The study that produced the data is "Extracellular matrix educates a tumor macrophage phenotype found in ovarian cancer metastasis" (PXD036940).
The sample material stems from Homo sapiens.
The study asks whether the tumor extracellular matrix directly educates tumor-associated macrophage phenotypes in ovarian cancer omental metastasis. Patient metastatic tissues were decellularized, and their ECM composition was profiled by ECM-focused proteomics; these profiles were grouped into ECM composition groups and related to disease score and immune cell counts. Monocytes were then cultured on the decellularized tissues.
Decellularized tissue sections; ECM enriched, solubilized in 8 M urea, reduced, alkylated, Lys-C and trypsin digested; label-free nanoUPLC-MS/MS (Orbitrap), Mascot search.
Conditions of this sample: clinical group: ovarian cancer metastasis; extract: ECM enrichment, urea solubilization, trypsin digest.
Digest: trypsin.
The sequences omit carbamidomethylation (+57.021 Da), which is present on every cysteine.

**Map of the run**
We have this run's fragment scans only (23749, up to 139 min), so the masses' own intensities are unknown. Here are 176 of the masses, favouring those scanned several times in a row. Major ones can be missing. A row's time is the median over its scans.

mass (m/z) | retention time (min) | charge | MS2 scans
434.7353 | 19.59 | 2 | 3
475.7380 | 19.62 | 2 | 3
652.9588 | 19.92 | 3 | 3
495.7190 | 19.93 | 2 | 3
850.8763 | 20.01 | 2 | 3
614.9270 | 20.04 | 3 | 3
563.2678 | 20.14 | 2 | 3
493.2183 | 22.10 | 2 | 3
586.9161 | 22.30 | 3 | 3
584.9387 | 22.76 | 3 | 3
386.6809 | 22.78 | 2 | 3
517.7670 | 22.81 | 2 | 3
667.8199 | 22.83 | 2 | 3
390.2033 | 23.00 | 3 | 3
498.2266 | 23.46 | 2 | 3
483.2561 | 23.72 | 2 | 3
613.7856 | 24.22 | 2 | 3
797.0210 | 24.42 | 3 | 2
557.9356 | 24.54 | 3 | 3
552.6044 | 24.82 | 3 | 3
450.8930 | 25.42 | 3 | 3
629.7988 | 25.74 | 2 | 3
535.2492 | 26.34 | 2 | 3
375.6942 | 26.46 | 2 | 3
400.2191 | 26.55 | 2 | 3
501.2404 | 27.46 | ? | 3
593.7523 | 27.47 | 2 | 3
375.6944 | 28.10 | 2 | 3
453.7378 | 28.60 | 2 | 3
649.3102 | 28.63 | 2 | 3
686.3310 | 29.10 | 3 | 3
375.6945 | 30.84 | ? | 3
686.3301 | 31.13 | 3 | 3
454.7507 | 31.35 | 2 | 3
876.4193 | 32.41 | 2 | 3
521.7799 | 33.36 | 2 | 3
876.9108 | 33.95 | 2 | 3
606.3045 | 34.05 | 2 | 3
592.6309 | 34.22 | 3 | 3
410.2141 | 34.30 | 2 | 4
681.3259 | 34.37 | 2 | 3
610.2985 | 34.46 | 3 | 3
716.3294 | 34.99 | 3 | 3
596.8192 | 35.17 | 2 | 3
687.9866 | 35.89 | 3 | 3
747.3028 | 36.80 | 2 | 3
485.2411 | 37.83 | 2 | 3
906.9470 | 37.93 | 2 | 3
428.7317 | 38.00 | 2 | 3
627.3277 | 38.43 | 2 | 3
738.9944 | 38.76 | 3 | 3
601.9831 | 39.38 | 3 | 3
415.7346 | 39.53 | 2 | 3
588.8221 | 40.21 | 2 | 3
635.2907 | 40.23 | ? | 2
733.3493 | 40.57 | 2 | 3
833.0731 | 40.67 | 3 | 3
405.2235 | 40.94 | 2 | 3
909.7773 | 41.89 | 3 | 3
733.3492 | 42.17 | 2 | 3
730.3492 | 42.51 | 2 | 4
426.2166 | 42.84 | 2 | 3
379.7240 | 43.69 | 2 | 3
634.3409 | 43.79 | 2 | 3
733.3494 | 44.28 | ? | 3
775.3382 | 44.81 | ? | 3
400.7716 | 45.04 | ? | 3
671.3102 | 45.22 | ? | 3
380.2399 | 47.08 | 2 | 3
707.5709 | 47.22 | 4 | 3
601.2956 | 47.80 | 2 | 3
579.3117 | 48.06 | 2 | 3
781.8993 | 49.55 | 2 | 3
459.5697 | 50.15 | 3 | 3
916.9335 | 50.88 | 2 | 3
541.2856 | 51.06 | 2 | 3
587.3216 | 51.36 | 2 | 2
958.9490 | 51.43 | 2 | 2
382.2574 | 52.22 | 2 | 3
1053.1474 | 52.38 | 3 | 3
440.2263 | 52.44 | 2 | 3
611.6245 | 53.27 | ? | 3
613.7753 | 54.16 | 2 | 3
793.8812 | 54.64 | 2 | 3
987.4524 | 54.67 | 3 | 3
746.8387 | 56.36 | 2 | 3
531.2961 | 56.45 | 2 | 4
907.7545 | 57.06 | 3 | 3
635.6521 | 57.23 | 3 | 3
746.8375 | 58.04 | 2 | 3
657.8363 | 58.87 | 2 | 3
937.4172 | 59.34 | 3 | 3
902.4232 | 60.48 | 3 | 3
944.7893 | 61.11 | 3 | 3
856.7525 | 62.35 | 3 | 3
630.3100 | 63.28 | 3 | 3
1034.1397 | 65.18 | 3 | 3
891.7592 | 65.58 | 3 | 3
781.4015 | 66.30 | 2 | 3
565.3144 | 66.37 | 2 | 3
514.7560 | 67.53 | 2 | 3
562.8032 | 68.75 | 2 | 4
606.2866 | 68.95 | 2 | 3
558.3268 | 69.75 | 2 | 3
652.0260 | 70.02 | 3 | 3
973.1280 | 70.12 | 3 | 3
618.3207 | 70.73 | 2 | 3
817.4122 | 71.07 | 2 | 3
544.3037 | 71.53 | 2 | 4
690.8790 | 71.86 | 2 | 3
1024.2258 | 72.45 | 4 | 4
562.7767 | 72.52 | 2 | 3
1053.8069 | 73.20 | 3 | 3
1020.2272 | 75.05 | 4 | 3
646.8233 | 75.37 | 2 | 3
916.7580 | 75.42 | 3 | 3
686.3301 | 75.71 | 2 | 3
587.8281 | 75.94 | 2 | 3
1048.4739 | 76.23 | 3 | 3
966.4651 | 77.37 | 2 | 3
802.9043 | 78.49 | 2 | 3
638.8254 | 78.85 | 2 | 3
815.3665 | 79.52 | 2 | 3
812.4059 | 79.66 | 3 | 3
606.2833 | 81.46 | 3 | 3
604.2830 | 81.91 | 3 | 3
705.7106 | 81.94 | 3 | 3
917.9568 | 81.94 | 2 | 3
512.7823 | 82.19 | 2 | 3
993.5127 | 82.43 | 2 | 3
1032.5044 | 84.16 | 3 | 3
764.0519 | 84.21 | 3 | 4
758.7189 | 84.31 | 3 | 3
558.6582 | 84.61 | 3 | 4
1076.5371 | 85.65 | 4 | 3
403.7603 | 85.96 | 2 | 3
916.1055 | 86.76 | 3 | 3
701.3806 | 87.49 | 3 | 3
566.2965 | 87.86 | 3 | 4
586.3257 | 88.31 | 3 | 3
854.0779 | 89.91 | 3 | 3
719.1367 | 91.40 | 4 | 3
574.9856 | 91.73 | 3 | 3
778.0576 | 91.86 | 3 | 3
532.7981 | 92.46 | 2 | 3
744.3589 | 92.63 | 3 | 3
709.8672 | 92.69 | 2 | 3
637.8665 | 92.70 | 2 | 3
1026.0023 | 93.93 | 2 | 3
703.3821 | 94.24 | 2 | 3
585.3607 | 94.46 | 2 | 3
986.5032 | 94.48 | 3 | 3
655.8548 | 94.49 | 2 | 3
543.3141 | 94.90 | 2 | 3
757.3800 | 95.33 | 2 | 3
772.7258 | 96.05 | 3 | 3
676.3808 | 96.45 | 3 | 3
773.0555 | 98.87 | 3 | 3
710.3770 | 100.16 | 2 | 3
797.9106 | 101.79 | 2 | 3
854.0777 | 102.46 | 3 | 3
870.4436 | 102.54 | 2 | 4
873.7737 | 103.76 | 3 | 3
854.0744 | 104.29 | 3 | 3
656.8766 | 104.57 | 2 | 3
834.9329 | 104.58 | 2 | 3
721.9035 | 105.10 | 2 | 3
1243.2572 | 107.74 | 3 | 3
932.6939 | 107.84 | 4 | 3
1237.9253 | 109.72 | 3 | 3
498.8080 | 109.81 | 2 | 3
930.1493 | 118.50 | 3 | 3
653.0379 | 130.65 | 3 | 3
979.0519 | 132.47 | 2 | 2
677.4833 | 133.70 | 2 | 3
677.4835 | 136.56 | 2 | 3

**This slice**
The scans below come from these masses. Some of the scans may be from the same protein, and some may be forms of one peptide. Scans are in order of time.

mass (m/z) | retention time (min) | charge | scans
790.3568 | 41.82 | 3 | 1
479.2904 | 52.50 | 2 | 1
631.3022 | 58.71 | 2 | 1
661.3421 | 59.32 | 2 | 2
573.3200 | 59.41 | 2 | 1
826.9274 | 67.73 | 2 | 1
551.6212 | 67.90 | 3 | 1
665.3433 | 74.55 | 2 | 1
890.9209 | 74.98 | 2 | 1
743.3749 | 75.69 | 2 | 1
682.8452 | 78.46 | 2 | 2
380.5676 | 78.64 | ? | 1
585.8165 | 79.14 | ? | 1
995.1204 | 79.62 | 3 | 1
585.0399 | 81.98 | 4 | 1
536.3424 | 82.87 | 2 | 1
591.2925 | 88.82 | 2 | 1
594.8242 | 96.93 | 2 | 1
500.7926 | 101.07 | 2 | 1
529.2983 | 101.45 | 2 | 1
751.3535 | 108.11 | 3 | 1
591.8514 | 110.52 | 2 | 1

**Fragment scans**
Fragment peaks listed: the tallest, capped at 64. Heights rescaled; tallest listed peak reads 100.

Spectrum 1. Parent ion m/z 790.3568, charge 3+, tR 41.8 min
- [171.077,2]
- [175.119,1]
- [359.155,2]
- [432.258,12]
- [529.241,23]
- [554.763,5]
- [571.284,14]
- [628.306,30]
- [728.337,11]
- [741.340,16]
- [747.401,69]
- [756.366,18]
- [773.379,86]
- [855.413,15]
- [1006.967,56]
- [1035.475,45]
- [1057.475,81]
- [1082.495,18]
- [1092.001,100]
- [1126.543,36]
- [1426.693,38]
Best match: GEP[Oxidation]GP[Oxidation]GGRP[Oxidation]GFPGTP[Oxidation]GMQGPP[Oxidation]GER
Estimated confidence: outside chance
Competing matches: GEP[Oxidation]GPGGRP[Oxidation]GFP[Oxidation]GTP[Oxidation]GMQGPP[Oxidation]GER (outside chance); GEP[Oxidation]GP[Oxidation]GGRPGFP[Oxidation]GTP[Oxidation]GMQGPP[Oxidation]GER (outside chance)
The peaks do not settle the modification site.
Matched peaks, assuming the first:
- int. P[Oxidation]G, 171.077
- y_1, 175.119
- b_11++, 529.241
- y_5, 571.284
- y_6, 628.306
- y_22+++, 728.337
- y_7, 756.366
- y_20++, 1006.967
- y_21++, 1035.475
- b_11, 1057.475
- y_22++, 1092.001

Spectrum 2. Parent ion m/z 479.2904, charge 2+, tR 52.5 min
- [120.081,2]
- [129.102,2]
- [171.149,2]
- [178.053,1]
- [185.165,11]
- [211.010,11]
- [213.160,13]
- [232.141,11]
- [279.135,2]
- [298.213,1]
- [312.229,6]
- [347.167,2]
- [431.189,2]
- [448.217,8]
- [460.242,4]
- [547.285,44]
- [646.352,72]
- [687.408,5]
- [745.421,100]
Best match: VLVVVTDGR
Estimated confidence: secure
Competing matches: none
Matched peaks:
- a_2, 185.165
- b_2, 213.160
- y_2, 232.141
- int. VVV, 298.213
- b_3, 312.229
- y_3, 347.167
- y_4-NH3, 431.189
- y_4, 448.217
- y_5, 547.285
- y_6, 646.352
- y_7, 745.421

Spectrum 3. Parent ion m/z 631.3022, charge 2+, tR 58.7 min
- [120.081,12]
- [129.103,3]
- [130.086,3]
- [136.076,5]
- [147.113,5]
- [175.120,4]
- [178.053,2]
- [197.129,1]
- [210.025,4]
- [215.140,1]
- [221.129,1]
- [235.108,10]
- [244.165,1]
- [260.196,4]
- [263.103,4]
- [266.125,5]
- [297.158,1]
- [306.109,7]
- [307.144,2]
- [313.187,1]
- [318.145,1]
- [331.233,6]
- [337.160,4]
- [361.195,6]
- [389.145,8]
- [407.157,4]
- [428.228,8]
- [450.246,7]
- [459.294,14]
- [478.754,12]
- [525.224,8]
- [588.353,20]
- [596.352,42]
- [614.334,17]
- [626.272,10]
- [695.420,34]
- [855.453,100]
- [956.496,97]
Best match: [Carbamyl]-DFTCVHQALK
Estimated confidence: favoured
Competing matches: none
Matched peaks:
- imm(F), 120.081
- y_1-H2O, 129.103
- y_1-NH3, 130.086
- y_1, 147.113
- y_2, 260.196
- int. HQ, 266.125
- b_2, 306.109
- int. QAL, 313.187
- y_3, 331.233
- int. HQA, 337.160
- b_3-H2O, 389.145
- b_3, 407.157
- y_7++, 428.228
- int. HQAL, 450.246
- y_4, 459.294
- y_8++, 478.754
- int. CVHQ, 525.224
- y_5, 596.352
- y_6, 695.420
- y_7, 855.453
- y_8, 956.496

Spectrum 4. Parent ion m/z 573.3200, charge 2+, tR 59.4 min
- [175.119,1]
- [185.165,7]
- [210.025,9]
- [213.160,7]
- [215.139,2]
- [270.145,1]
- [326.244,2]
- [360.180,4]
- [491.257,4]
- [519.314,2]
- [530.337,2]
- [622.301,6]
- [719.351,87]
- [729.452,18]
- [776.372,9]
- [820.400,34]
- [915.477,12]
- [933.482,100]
Best match: VILTPMTAGSR
Estimated confidence: secure
Competing matches: none
Matched peaks:
- y_1, 175.119
- a_2, 185.165
- b_2, 213.160
- int. LT, 215.139
- b_3, 326.244
- y_7++, 360.180
- y_5, 491.257
- y_6, 622.301
- y_7, 719.351
- y_8, 820.400
- y_9-H2O, 915.477
- y_9, 933.482

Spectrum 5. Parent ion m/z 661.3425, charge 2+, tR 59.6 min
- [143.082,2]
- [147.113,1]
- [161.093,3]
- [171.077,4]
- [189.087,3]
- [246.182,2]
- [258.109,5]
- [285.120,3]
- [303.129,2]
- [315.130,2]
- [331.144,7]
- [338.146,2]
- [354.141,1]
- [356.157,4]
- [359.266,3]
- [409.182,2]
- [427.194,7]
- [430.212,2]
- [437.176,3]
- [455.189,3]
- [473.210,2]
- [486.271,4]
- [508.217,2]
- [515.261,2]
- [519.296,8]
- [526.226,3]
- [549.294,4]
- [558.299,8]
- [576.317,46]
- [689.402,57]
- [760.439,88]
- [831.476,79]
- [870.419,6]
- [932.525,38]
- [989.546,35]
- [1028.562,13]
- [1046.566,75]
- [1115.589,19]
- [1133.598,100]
Best match: STSGGTAALGCLVK
Estimated confidence: secure
Competing matches: none
Matched peaks:
- int. AA, 143.082
- y_1, 147.113
- a_2, 161.093
- b_2-H2O, 171.077
- b_2, 189.087
- y_2, 246.182
- b_3-H2O, 258.109
- int. TSGG, 303.129
- b_4-H2O, 315.130
- int. LGC, 331.144
- y_3, 359.266
- int. GCLV, 430.212
- y_10-H2O++, 486.271
- y_4, 519.296
- y_12-H2O++, 558.299
- y_5, 576.317
- y_6, 689.402
- y_7, 760.439
- y_8, 831.476
- y_9, 932.525
- y_10, 989.546
- y_11-H2O, 1028.562
- y_11, 1046.566
- y_12-H2O, 1115.589
- y_12, 1133.598

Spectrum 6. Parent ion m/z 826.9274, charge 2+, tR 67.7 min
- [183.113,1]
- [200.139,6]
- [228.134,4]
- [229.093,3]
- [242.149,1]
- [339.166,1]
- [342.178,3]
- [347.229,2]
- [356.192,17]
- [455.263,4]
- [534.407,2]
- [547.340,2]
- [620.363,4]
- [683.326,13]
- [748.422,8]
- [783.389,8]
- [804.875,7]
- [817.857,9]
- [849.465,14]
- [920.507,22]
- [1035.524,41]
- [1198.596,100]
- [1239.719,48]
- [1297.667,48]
Best match: NLQVYN[Deamidated]ATSNSLTVK
Estimated confidence: secure
Competing matches: none
Matched peaks:
- a_2, 200.139
- b_2, 228.134
- int. LQ, 242.149
- b_3-NH3, 339.166
- y_3, 347.229
- b_3, 356.192
- b_4, 455.263
- y_5, 547.340
- y_7, 748.422
- y_8, 849.465
- y_9, 920.507
- y_10, 1035.524
- y_11, 1198.596
- y_12, 1297.667

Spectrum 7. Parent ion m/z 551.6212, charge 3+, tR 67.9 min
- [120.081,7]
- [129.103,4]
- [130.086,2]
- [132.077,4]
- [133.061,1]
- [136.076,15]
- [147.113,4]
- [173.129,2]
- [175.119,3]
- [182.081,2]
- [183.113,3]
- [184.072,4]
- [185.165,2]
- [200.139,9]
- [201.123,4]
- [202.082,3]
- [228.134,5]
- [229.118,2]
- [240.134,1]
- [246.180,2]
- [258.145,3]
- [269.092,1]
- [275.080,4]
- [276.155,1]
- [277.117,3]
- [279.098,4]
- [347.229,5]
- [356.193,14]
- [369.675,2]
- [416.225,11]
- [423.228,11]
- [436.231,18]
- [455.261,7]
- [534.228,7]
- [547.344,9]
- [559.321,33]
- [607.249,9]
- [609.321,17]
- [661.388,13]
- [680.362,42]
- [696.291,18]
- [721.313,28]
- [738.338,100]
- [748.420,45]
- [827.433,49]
Same neutral mass as scan 6, in a different charge state and at about the same time. Recurring here: scan 6's b_2, b_3, b_4, y_3, y_5 and y_7.
Best match: NLQVYN[Deamidated]ATSNSLTVK
Estimated confidence: probable
Competing matches: none
Matched peaks:
- y_1-H2O, 129.103
- y_1-NH3, 130.086
- imm(Y), 136.076
- y_1, 147.113
- a_2, 200.139
- b_2, 228.134
- y_2, 246.180
- y_3, 347.229
- b_3, 356.193
- b_4, 455.261
- y_5, 547.344
- y_6, 661.388
- y_7, 748.420

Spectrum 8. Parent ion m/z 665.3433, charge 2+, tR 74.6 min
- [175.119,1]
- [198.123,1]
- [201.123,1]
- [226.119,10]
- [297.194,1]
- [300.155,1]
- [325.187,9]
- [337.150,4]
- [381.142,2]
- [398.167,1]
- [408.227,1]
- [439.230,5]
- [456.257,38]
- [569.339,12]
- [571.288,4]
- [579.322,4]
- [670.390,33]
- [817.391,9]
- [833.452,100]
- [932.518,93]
Best match: [Carbamyl]-EPQVYTLPPSR
Estimated confidence: probable
Competing matches: none
Matched peaks:
- y_1, 175.119
- int. PQ-CO, 198.123
- int. PQ, 226.119
- int. PQV, 325.187
- b_3-NH3, 381.142
- b_3, 398.167
- y_7-H2O++, 408.227
- y_4-NH3, 439.230
- y_4, 456.257
- y_5, 569.339
- y_10++, 579.322
- y_6, 670.390
- y_7, 833.452
- y_8, 932.518

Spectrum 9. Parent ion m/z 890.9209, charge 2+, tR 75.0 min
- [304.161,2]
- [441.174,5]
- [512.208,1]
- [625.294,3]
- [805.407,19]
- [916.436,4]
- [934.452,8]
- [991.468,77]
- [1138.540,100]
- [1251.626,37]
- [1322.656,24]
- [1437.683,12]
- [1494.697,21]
Best match: ASGAGDALFGEGTTLEER
Estimated confidence: secure
Competing matches: none
Matched peaks:
- y_2, 304.161
- b_6-H2O, 441.174
- b_7-H2O, 512.208
- b_8-H2O, 625.294
- y_7, 805.407
- y_8-H2O, 916.436
- y_8, 934.452
- y_9, 991.468
- y_10, 1138.540
- y_11, 1251.626
- y_12, 1322.656
- y_13, 1437.683
- y_14, 1494.697

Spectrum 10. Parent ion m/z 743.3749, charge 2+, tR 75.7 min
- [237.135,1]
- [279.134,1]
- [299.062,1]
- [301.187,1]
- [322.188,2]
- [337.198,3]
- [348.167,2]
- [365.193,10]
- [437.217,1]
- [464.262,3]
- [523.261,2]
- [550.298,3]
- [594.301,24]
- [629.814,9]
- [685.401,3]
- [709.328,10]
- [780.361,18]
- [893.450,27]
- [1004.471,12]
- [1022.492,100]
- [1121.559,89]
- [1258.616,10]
Best match: [Carbamyl]-IAHVELADAGQYR
Estimated confidence: probable
Competing matches: none
Matched peaks:
- int. HV, 237.135
- a_3, 337.198
- b_3, 365.193
- int. AHVE, 437.217
- b_4, 464.262
- y_4, 523.261
- y_5, 594.301
- y_11++, 629.814
- y_6, 709.328
- y_7, 780.361
- y_8, 893.450
- y_9, 1022.492
- y_10, 1121.559
- y_11, 1258.616

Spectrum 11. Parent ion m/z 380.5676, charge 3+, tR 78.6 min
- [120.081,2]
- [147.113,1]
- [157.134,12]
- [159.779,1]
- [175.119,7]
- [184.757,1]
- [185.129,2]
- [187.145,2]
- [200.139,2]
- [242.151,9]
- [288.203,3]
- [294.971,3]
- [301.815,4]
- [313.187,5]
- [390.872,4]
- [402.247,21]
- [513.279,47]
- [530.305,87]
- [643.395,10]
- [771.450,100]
Best match: ALALGALQNIR
Estimated confidence: secure
Competing matches: none
Matched peaks:
- a_2, 157.134
- y_1, 175.119
- b_2, 185.129
- int. LQ, 242.151
- y_2, 288.203
- int. ALQ, 313.187
- y_3, 402.247
- y_4-NH3, 513.279
- y_4, 530.305
- y_5, 643.395
- y_7, 771.450

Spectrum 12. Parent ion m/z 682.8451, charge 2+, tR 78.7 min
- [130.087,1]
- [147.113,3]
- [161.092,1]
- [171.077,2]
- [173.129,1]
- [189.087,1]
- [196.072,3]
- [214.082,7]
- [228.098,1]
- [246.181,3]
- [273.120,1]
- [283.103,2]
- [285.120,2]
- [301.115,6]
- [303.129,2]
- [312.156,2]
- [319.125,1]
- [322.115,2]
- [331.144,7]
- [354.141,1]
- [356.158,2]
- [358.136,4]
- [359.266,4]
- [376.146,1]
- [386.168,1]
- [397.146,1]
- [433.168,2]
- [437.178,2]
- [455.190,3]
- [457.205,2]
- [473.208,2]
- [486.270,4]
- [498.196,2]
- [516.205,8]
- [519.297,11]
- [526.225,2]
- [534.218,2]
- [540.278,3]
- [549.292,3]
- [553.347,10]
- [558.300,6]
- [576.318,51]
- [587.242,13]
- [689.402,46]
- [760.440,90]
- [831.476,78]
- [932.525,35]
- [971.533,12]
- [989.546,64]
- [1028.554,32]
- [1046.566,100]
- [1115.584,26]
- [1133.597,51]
Relative to scan 5, the neutral mass is about 43.01 Da heavier. Recurring here: scan 5's y_5, y_6, y_7, y_8, y_9, y_10, y_11 and y_12.
Best match: [Carbamyl]-STSGGTAALGCLVK
Estimated confidence: favoured
Competing matches: none
Matched peaks:
- y_1-NH3, 130.087
- y_1, 147.113
- int. TS-CO, 161.092
- int. TS-H2O, 171.077
- int. TS, 189.087
- b_2-H2O, 214.082
- y_2, 246.181
- b_3-H2O, 301.115
- int. TSGG, 303.129
- b_3, 319.125
- int. LGC, 331.144
- b_4-H2O, 358.136
- y_3, 359.266
- b_4, 376.146
- b_5, 433.168
- y_10-H2O++, 486.270
- b_6-H2O, 516.205
- y_4, 519.297
- b_6, 534.218
- y_12-H2O++, 558.300
- y_5, 576.318
- b_7-H2O, 587.242
- y_6, 689.402
- y_7, 760.440
- y_8, 831.476
- y_9, 932.525
- y_10-H2O, 971.533
- y_10, 989.546
- y_11-H2O, 1028.554
- y_11, 1046.566
- y_12-H2O, 1115.584
- y_12, 1133.597

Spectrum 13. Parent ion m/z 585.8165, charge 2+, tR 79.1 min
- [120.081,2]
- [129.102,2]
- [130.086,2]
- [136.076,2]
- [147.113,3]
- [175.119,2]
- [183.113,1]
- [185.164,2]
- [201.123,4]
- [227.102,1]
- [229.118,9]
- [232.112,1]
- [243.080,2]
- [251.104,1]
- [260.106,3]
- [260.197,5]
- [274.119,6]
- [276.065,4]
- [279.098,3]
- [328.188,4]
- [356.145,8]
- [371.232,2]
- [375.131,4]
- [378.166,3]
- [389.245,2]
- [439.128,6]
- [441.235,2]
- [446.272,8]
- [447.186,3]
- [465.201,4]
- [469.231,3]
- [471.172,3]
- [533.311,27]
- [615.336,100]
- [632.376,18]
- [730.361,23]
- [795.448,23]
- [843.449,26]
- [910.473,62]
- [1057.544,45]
Best match: IDVLDPEELK
Estimated confidence: secure
Competing matches: none
Matched peaks:
- y_1-H2O, 129.102
- y_1-NH3, 130.086
- y_1, 147.113
- a_2, 201.123
- int. PE, 227.102
- b_2, 229.118
- y_2, 260.197
- b_3, 328.188
- int. PEE, 356.145
- y_3-H2O, 371.232
- y_3, 389.245
- int. PEEL, 469.231
- int. DPEE, 471.172
- y_5, 615.336
- y_6, 730.361
- y_7, 843.449
- y_9, 1057.544

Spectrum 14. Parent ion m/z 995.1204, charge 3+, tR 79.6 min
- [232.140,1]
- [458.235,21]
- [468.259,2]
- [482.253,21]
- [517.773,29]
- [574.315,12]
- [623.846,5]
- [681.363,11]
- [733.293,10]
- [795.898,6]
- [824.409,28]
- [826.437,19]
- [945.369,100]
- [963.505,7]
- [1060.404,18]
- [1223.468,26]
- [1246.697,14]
Best match: [Carbamyl]-TLVRPSEHALVDNDGLYDPDCDPEGR
Estimated confidence: probable
Competing matches: none
Matched peaks:
- y_2, 232.140
- y_4, 458.235
- b_8++, 482.253
- b_9++, 517.773
- b_10++, 574.315
- b_11++, 623.846
- b_12++, 681.363
- y_6, 733.293
- b_14++, 795.898
- b_15++, 824.409
- b_7, 826.437
- y_8, 945.369
- b_8, 963.505
- y_9, 1060.404
- y_10, 1223.468
- b_11, 1246.697

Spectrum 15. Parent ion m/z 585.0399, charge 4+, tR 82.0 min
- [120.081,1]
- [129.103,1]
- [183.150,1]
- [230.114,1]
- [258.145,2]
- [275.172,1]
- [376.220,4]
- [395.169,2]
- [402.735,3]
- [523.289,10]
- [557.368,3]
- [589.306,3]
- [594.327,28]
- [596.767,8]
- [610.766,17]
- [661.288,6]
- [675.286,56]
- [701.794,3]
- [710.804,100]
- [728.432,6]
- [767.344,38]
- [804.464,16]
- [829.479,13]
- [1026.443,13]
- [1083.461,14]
Best match: KGDTFSCMVGHEALPLAFTQK
Estimated confidence: secure
Competing matches: none
Matched peaks:
- imm(F), 120.081
- y_1-H2O, 129.103
- int. TQ, 230.114
- y_2-NH3, 258.145
- y_2, 275.172
- y_3, 376.220
- int. GHEA, 395.169
- y_7++, 402.735
- y_4, 523.289
- y_5, 594.327
- b_11++, 610.766
- b_12++, 675.286
- b_13-H2O++, 701.794
- b_13++, 710.804
- b_14++, 767.344
- y_7, 804.464
- b_9, 1026.443
- b_10, 1083.461

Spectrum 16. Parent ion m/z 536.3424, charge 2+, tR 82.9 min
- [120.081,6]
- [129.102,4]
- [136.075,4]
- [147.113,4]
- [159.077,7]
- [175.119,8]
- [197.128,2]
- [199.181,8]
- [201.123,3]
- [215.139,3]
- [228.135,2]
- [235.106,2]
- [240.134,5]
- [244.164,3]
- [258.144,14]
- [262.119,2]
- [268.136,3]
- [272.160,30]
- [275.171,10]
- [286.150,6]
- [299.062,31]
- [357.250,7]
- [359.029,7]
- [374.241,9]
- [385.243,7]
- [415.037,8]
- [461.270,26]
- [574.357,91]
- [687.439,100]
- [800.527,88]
Best match: TGLLLLSVQK
Estimated confidence: secure
Competing matches: none
Matched peaks:
- y_1-H2O, 129.102
- y_1, 147.113
- b_2, 159.077
- int. LS, 201.123
- int. VQ, 228.135
- a_3, 244.164
- y_2-NH3, 258.144
- b_3, 272.160
- y_2, 275.171
- a_4, 357.250
- y_3, 374.241
- b_4, 385.243
- y_4, 461.270
- y_5, 574.357
- y_6, 687.439
- y_7, 800.527

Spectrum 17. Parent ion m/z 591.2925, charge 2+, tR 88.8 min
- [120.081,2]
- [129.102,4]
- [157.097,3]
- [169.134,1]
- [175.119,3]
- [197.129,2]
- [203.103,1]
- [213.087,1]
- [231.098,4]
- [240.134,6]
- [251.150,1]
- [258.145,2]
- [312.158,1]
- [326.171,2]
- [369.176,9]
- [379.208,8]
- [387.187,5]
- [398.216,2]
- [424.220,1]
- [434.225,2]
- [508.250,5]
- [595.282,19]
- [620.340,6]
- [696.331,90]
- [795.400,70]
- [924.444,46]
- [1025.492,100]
Best match: [Carbamyl]-ITEVTSEGFR
Estimated confidence: probable
Competing matches: none
Matched peaks:
- imm(F), 120.081
- a_1, 129.102
- b_1, 157.097
- y_1, 175.119
- int. TE-CO, 203.103
- int. TE-H2O, 213.087
- int. TE, 231.098
- b_2-H2O, 240.134
- b_2, 258.145
- b_3-H2O, 369.176
- y_3, 379.208
- b_3, 387.187
- y_4, 508.250
- y_5, 595.282
- y_6, 696.331
- y_7, 795.400
- y_8, 924.444
- y_9, 1025.492

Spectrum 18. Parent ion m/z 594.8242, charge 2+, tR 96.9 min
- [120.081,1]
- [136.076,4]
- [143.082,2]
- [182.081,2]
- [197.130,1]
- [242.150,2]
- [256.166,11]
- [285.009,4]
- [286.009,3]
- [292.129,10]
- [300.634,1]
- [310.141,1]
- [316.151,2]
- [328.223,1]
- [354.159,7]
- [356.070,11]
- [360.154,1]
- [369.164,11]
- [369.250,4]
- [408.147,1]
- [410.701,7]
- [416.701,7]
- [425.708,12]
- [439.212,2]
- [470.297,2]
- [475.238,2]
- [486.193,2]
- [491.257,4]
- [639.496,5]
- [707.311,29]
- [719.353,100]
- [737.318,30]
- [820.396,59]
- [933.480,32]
Against scan 4, the neutral mass is about 43.01 Da heavier. Recurring here: scan 4's y_5, y_7, y_8 and y_9. Moved by the same mass: scan 4's b_2 to 256.166, b_3 to 369.250.
Best match: [Carbamyl]-VILTPMTAGSR
Estimated confidence: probable
Competing matches: none
Matched peaks:
- b_1, 143.082
- b_2, 256.166
- int. ILT, 328.223
- b_3, 369.250
- y_8++, 410.701
- b_4, 470.297
- y_5, 491.257
- y_7, 719.353
- y_8, 820.396
- y_9, 933.480

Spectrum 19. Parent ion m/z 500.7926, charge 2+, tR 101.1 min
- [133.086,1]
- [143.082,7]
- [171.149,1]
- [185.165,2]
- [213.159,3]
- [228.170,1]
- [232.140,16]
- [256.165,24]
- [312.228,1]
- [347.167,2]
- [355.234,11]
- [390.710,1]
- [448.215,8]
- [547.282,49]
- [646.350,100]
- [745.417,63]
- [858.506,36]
Against scan 2, this peptide measures about 43.00 Da heavier. Recurring here: that scan's y_2, y_3, y_4, y_5, y_6 and y_7. Shifted by that mass: that scan's b_2 to 256.165, b_3 to 355.234.
Best match: [Carbamyl]-VLVVVTDGR
Estimated confidence: probable
Competing matches: none
Matched peaks:
- b_1, 143.082
- int. LV-CO, 185.165
- int. LV, 213.159
- a_2, 228.170
- y_2, 232.140
- b_2, 256.165
- int. LVV, 312.228
- y_3, 347.167
- b_3, 355.234
- y_4, 448.215
- y_5, 547.282
- y_6, 646.350
- y_7, 745.417
- y_8, 858.506

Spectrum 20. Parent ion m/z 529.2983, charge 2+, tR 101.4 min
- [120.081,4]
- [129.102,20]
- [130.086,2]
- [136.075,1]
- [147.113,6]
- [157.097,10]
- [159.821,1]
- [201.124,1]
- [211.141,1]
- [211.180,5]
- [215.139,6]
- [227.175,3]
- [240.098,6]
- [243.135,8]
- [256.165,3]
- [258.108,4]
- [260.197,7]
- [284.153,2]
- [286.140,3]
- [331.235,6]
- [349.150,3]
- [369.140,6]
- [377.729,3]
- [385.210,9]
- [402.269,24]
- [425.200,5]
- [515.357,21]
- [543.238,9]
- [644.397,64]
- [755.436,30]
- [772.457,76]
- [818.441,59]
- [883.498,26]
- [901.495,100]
Best match: [Carbamyl]-IEQELAAIK
Estimated confidence: probable
Competing matches: none
Matched peaks:
- a_1, 129.102
- y_1-NH3, 130.086
- y_1, 147.113
- b_1, 157.097
- int. EL-CO, 215.139
- int. EQ-H2O, 240.098
- int. EL, 243.135
- int. LAA, 256.165
- int. EQ, 258.108
- y_2, 260.197
- b_2, 286.140
- y_3, 331.235
- y_7-H2O++, 377.729
- int. ELAA, 385.210
- y_4, 402.269
- y_5, 515.357
- b_4, 543.238
- y_6, 644.397
- y_7-NH3, 755.436
- y_7, 772.457
- y_8, 901.495

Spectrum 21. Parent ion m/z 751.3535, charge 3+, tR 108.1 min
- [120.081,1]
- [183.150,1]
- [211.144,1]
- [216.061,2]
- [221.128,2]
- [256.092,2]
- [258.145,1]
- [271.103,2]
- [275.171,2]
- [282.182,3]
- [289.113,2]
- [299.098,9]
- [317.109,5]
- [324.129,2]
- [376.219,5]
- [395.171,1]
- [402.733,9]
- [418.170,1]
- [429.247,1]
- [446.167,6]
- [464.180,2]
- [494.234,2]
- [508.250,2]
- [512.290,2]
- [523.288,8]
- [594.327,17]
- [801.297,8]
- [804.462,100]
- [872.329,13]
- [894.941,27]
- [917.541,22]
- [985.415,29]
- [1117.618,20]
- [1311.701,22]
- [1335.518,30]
Relative to scan 15, the neutral mass is about 85.09 Da lighter. The peaks in common include that scan's y_2, y_3, y_4, y_5, y_7 and y_7++.
Best match: [Carbamyl]-GDTFSCMVGHEALPLAFTQK
Estimated confidence: probable
Competing matches: none
Matched peaks:
- imm(F), 120.081
- int. LP-CO, 183.150
- int. LP, 211.144
- b_2, 216.061
- y_2-NH3, 258.145
- y_2, 275.171
- int. ALP, 282.182
- a_3, 289.113
- b_3-H2O, 299.098
- b_3, 317.109
- int. GHE, 324.129
- y_3, 376.219
- y_7++, 402.733
- int. PLAF, 429.247
- b_4-H2O, 446.167
- b_4, 464.180
- y_4, 523.288
- y_5, 594.327
- y_7, 804.462
- y_16++, 894.941
- y_8, 917.541
- y_10, 1117.618
- y_12, 1311.701
- b_12, 1335.518

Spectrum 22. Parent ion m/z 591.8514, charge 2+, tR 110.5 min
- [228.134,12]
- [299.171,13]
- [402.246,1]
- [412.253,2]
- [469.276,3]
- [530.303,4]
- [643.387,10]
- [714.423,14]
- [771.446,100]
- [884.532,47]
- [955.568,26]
Relative to scan 11, this peptide measures about 43.01 Da heavier. Shared peaks include that scan's y_3, y_4, y_5 and y_7. Shifted by that mass: that scan's b_2 to 228.134.
Best match: [Carbamyl]-ALALGALQNIR
Estimated confidence: probable
Competing matches: none
Matched peaks:
- b_2, 228.134
- b_3, 299.171
- y_3, 402.246
- b_4, 412.253
- b_5, 469.276
- y_4, 530.303
- y_5, 643.387
- y_6, 714.423
- y_7, 771.446
- y_8, 884.532
- y_9, 955.568

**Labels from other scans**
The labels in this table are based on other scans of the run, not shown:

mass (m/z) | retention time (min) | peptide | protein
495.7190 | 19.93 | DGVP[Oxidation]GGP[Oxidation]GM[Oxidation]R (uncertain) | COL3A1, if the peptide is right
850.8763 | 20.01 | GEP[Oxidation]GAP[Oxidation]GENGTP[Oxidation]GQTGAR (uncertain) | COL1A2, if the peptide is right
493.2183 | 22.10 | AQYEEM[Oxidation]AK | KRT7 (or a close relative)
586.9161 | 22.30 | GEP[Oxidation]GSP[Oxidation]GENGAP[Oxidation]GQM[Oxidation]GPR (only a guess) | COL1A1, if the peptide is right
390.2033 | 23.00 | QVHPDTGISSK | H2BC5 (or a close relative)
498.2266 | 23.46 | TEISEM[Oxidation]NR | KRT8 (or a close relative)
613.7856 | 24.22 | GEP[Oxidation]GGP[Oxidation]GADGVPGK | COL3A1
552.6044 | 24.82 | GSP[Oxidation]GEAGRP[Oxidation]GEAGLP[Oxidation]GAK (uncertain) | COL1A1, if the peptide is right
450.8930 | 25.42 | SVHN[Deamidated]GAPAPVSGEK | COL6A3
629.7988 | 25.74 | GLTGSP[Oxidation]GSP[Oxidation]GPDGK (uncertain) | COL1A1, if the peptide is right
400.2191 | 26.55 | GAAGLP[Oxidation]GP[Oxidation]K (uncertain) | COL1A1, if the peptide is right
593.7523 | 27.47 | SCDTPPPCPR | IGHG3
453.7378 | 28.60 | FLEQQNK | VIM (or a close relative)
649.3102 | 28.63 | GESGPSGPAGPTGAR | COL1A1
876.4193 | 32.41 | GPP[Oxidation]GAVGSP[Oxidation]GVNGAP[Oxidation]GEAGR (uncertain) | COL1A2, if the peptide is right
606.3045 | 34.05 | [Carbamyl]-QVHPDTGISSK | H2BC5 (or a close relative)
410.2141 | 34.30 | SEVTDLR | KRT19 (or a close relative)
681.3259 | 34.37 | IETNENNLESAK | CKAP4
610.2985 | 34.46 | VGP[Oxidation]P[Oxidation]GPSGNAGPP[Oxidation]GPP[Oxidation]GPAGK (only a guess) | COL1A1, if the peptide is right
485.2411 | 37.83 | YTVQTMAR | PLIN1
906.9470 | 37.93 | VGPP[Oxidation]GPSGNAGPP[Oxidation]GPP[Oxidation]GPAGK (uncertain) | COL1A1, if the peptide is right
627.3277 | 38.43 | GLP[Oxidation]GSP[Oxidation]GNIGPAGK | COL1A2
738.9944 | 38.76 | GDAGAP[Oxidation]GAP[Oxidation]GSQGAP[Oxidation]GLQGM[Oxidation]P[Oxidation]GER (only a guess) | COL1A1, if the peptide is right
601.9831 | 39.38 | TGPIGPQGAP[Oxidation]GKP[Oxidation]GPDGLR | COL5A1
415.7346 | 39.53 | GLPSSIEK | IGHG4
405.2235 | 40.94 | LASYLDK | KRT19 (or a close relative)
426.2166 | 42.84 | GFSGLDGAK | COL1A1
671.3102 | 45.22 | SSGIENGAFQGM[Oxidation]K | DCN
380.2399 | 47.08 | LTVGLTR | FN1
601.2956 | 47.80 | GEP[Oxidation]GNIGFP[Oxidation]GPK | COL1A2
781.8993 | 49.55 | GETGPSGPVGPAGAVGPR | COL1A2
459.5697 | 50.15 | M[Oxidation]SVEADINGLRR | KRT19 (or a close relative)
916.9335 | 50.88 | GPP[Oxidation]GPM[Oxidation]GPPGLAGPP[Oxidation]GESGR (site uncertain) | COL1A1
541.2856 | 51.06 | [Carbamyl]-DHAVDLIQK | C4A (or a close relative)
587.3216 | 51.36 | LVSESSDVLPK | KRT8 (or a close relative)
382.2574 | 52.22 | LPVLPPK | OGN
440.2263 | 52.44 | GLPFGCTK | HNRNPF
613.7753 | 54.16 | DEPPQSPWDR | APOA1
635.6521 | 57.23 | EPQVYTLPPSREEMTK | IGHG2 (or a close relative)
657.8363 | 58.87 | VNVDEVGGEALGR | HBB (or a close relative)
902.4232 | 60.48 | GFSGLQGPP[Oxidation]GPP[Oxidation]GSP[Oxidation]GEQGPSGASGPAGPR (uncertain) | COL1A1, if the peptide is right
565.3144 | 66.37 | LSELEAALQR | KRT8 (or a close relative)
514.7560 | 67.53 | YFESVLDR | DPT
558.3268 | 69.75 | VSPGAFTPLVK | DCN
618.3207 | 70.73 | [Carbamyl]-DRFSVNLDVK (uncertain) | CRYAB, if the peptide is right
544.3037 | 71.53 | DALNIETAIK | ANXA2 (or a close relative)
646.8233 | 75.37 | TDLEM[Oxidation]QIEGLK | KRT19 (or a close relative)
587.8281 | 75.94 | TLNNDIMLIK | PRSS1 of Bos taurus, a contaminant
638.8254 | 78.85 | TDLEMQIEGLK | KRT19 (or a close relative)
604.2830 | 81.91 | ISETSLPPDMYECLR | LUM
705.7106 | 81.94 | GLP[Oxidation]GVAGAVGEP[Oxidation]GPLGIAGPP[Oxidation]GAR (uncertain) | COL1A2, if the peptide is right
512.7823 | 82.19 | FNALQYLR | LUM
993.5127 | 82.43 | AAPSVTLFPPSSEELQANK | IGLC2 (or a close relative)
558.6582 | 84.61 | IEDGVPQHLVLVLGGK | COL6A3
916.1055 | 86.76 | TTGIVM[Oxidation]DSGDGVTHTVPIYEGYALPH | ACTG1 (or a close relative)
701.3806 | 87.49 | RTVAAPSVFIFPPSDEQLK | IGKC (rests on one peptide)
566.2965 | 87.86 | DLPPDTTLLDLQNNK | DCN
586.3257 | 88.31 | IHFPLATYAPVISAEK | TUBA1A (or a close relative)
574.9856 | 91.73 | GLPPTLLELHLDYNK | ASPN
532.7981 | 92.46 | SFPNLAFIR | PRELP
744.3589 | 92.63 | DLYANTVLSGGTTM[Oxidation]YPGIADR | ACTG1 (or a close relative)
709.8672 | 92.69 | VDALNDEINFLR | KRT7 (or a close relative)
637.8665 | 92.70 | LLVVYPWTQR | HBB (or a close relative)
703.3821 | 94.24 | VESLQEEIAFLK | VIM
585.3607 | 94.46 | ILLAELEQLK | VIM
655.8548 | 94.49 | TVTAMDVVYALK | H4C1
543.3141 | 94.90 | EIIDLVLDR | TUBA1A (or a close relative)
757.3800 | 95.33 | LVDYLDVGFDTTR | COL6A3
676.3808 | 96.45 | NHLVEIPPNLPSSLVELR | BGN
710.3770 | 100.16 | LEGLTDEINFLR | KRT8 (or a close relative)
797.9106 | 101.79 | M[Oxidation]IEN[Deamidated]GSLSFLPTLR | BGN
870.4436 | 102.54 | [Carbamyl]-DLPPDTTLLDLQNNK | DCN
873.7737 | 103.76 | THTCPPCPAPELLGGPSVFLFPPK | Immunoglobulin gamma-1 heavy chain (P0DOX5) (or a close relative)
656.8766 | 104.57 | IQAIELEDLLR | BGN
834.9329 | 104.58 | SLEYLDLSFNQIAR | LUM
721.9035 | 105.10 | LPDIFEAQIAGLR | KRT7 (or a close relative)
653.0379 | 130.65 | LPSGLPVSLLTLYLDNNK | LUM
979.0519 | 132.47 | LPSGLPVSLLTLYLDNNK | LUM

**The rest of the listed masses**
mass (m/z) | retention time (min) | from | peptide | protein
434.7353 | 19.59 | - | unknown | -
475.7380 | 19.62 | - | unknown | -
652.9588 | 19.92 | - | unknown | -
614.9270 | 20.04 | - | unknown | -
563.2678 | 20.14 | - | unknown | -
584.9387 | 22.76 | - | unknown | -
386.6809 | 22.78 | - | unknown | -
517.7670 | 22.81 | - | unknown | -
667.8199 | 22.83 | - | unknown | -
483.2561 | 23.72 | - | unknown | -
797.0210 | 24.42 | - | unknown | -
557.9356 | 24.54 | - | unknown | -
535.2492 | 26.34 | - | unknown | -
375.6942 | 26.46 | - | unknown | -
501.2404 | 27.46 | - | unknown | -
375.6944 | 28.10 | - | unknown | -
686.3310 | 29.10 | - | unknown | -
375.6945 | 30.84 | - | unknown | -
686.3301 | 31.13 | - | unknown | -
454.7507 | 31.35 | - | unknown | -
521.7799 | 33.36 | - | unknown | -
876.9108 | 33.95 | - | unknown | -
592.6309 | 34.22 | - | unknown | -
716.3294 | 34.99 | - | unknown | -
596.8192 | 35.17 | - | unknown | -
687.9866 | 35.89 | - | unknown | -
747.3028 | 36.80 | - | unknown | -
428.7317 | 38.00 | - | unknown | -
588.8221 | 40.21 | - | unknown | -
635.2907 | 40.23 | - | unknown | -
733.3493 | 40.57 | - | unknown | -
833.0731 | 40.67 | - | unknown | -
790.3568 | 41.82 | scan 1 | GEP[Oxidation]GP[Oxidation]GGRP[Oxidation]GFPGTP[Oxidation]GMQGPP[Oxidation]GER (only a guess) | COL12A1, if the peptide is right
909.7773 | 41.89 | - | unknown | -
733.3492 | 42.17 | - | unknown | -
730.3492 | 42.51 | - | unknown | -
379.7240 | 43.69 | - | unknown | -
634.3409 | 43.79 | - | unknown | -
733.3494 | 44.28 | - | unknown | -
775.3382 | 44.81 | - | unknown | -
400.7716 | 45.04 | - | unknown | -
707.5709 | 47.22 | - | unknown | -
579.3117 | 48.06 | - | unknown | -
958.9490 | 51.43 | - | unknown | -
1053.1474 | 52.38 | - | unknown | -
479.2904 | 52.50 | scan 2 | VLVVVTDGR | COL12A1
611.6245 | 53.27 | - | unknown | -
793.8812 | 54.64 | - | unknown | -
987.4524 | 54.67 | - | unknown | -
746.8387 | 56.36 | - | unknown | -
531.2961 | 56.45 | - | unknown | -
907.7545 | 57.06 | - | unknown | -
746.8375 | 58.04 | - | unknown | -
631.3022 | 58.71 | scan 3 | [Carbamyl]-DFTCVHQALK (uncertain) | SERPING1, if the peptide is right
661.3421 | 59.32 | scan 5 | STSGGTAALGCLVK | Immunoglobulin gamma-1 heavy chain (P0DOX5) (or a close relative)
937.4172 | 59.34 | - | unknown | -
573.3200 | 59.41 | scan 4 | VILTPMTAGSR | COL12A1
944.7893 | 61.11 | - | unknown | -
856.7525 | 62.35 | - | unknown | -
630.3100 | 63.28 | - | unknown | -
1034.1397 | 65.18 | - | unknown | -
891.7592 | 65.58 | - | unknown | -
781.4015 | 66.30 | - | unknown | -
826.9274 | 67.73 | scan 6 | NLQVYN[Deamidated]ATSNSLTVK | COL12A1
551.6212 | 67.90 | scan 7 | NLQVYN[Deamidated]ATSNSLTVK | COL12A1
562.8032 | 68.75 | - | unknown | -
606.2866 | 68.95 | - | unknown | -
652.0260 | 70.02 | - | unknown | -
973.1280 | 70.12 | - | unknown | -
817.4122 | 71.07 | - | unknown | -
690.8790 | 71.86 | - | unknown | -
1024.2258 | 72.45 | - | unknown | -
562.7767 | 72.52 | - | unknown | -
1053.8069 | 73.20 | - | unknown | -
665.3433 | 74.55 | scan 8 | [Carbamyl]-EPQVYTLPPSR | Immunoglobulin gamma-1 heavy chain (P0DOX5) (or a close relative)
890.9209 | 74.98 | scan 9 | ASGAGDALFGEGTTLEER | COL12A1
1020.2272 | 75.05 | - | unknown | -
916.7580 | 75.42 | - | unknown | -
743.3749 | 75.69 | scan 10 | [Carbamyl]-IAHVELADAGQYR | HSPG2
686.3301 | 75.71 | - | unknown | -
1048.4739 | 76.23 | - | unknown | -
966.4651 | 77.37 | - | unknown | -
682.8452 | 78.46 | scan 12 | [Carbamyl]-STSGGTAALGCLVK (uncertain) | Immunoglobulin gamma-1 heavy chain (P0DOX5) (or a close relative), if the peptide is right
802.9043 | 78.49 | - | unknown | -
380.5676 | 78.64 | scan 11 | ALALGALQNIR | COL12A1
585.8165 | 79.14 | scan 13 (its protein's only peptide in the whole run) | IDVLDPEELK | PBDC1 (rests on one peptide)
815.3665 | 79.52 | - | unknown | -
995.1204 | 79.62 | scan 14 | [Carbamyl]-TLVRPSEHALVDNDGLYDPDCDPEGR | TACSTD2
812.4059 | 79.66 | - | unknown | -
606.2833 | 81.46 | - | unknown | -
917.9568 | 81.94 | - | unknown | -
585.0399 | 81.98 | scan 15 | KGDTFSCMVGHEALPLAFTQK | IGHA1
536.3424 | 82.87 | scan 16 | TGLLLLSVQK | DSP
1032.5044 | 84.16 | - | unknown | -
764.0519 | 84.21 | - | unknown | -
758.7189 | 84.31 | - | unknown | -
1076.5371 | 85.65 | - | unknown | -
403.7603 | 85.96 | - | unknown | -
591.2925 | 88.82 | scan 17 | [Carbamyl]-ITEVTSEGFR | COL12A1
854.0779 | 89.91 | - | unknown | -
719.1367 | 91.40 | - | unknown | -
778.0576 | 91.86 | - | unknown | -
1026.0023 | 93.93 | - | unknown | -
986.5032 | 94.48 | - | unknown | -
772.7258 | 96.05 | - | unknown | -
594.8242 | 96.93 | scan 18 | [Carbamyl]-VILTPMTAGSR | COL12A1
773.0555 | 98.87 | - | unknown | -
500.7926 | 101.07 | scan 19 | [Carbamyl]-VLVVVTDGR | COL12A1
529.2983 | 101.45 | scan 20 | [Carbamyl]-IEQELAAIK | COL12A1
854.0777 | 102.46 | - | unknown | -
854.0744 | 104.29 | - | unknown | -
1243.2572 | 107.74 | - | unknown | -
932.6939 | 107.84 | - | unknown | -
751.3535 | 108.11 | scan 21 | [Carbamyl]-GDTFSCMVGHEALPLAFTQK | IGHA1
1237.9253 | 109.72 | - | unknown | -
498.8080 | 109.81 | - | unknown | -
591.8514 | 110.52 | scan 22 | [Carbamyl]-ALALGALQNIR | COL12A1
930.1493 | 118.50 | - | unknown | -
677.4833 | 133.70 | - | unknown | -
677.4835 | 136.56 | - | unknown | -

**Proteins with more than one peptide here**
- Scans 2, 4, 6, 7, 9, 11, 17, 18, 19, 20 and 22: 7 peptides of Collagen alpha-1(XII) chain (COL12A1, Q99715). These scans cover residues 366-376, 620-628, 888-905, 1663-1672, 1758-1772, 2385-2395 and 2428-2436 of its 3063 residues. Scan 1 may belong here too.
- Scans 5 and 8: 2 peptides of Immunoglobulin gamma-1 heavy chain (P0DOX5). These scans cover residues 136-149 and 347-357 of its 449 residues. Each could also come from a close relative. Scan 12 may belong here too.
- Scans 15 and 21: 2 peptides of Immunoglobulin heavy constant alpha 1 (IGHA1, P01876). These scans cover residues 307-327 of its 398 residues.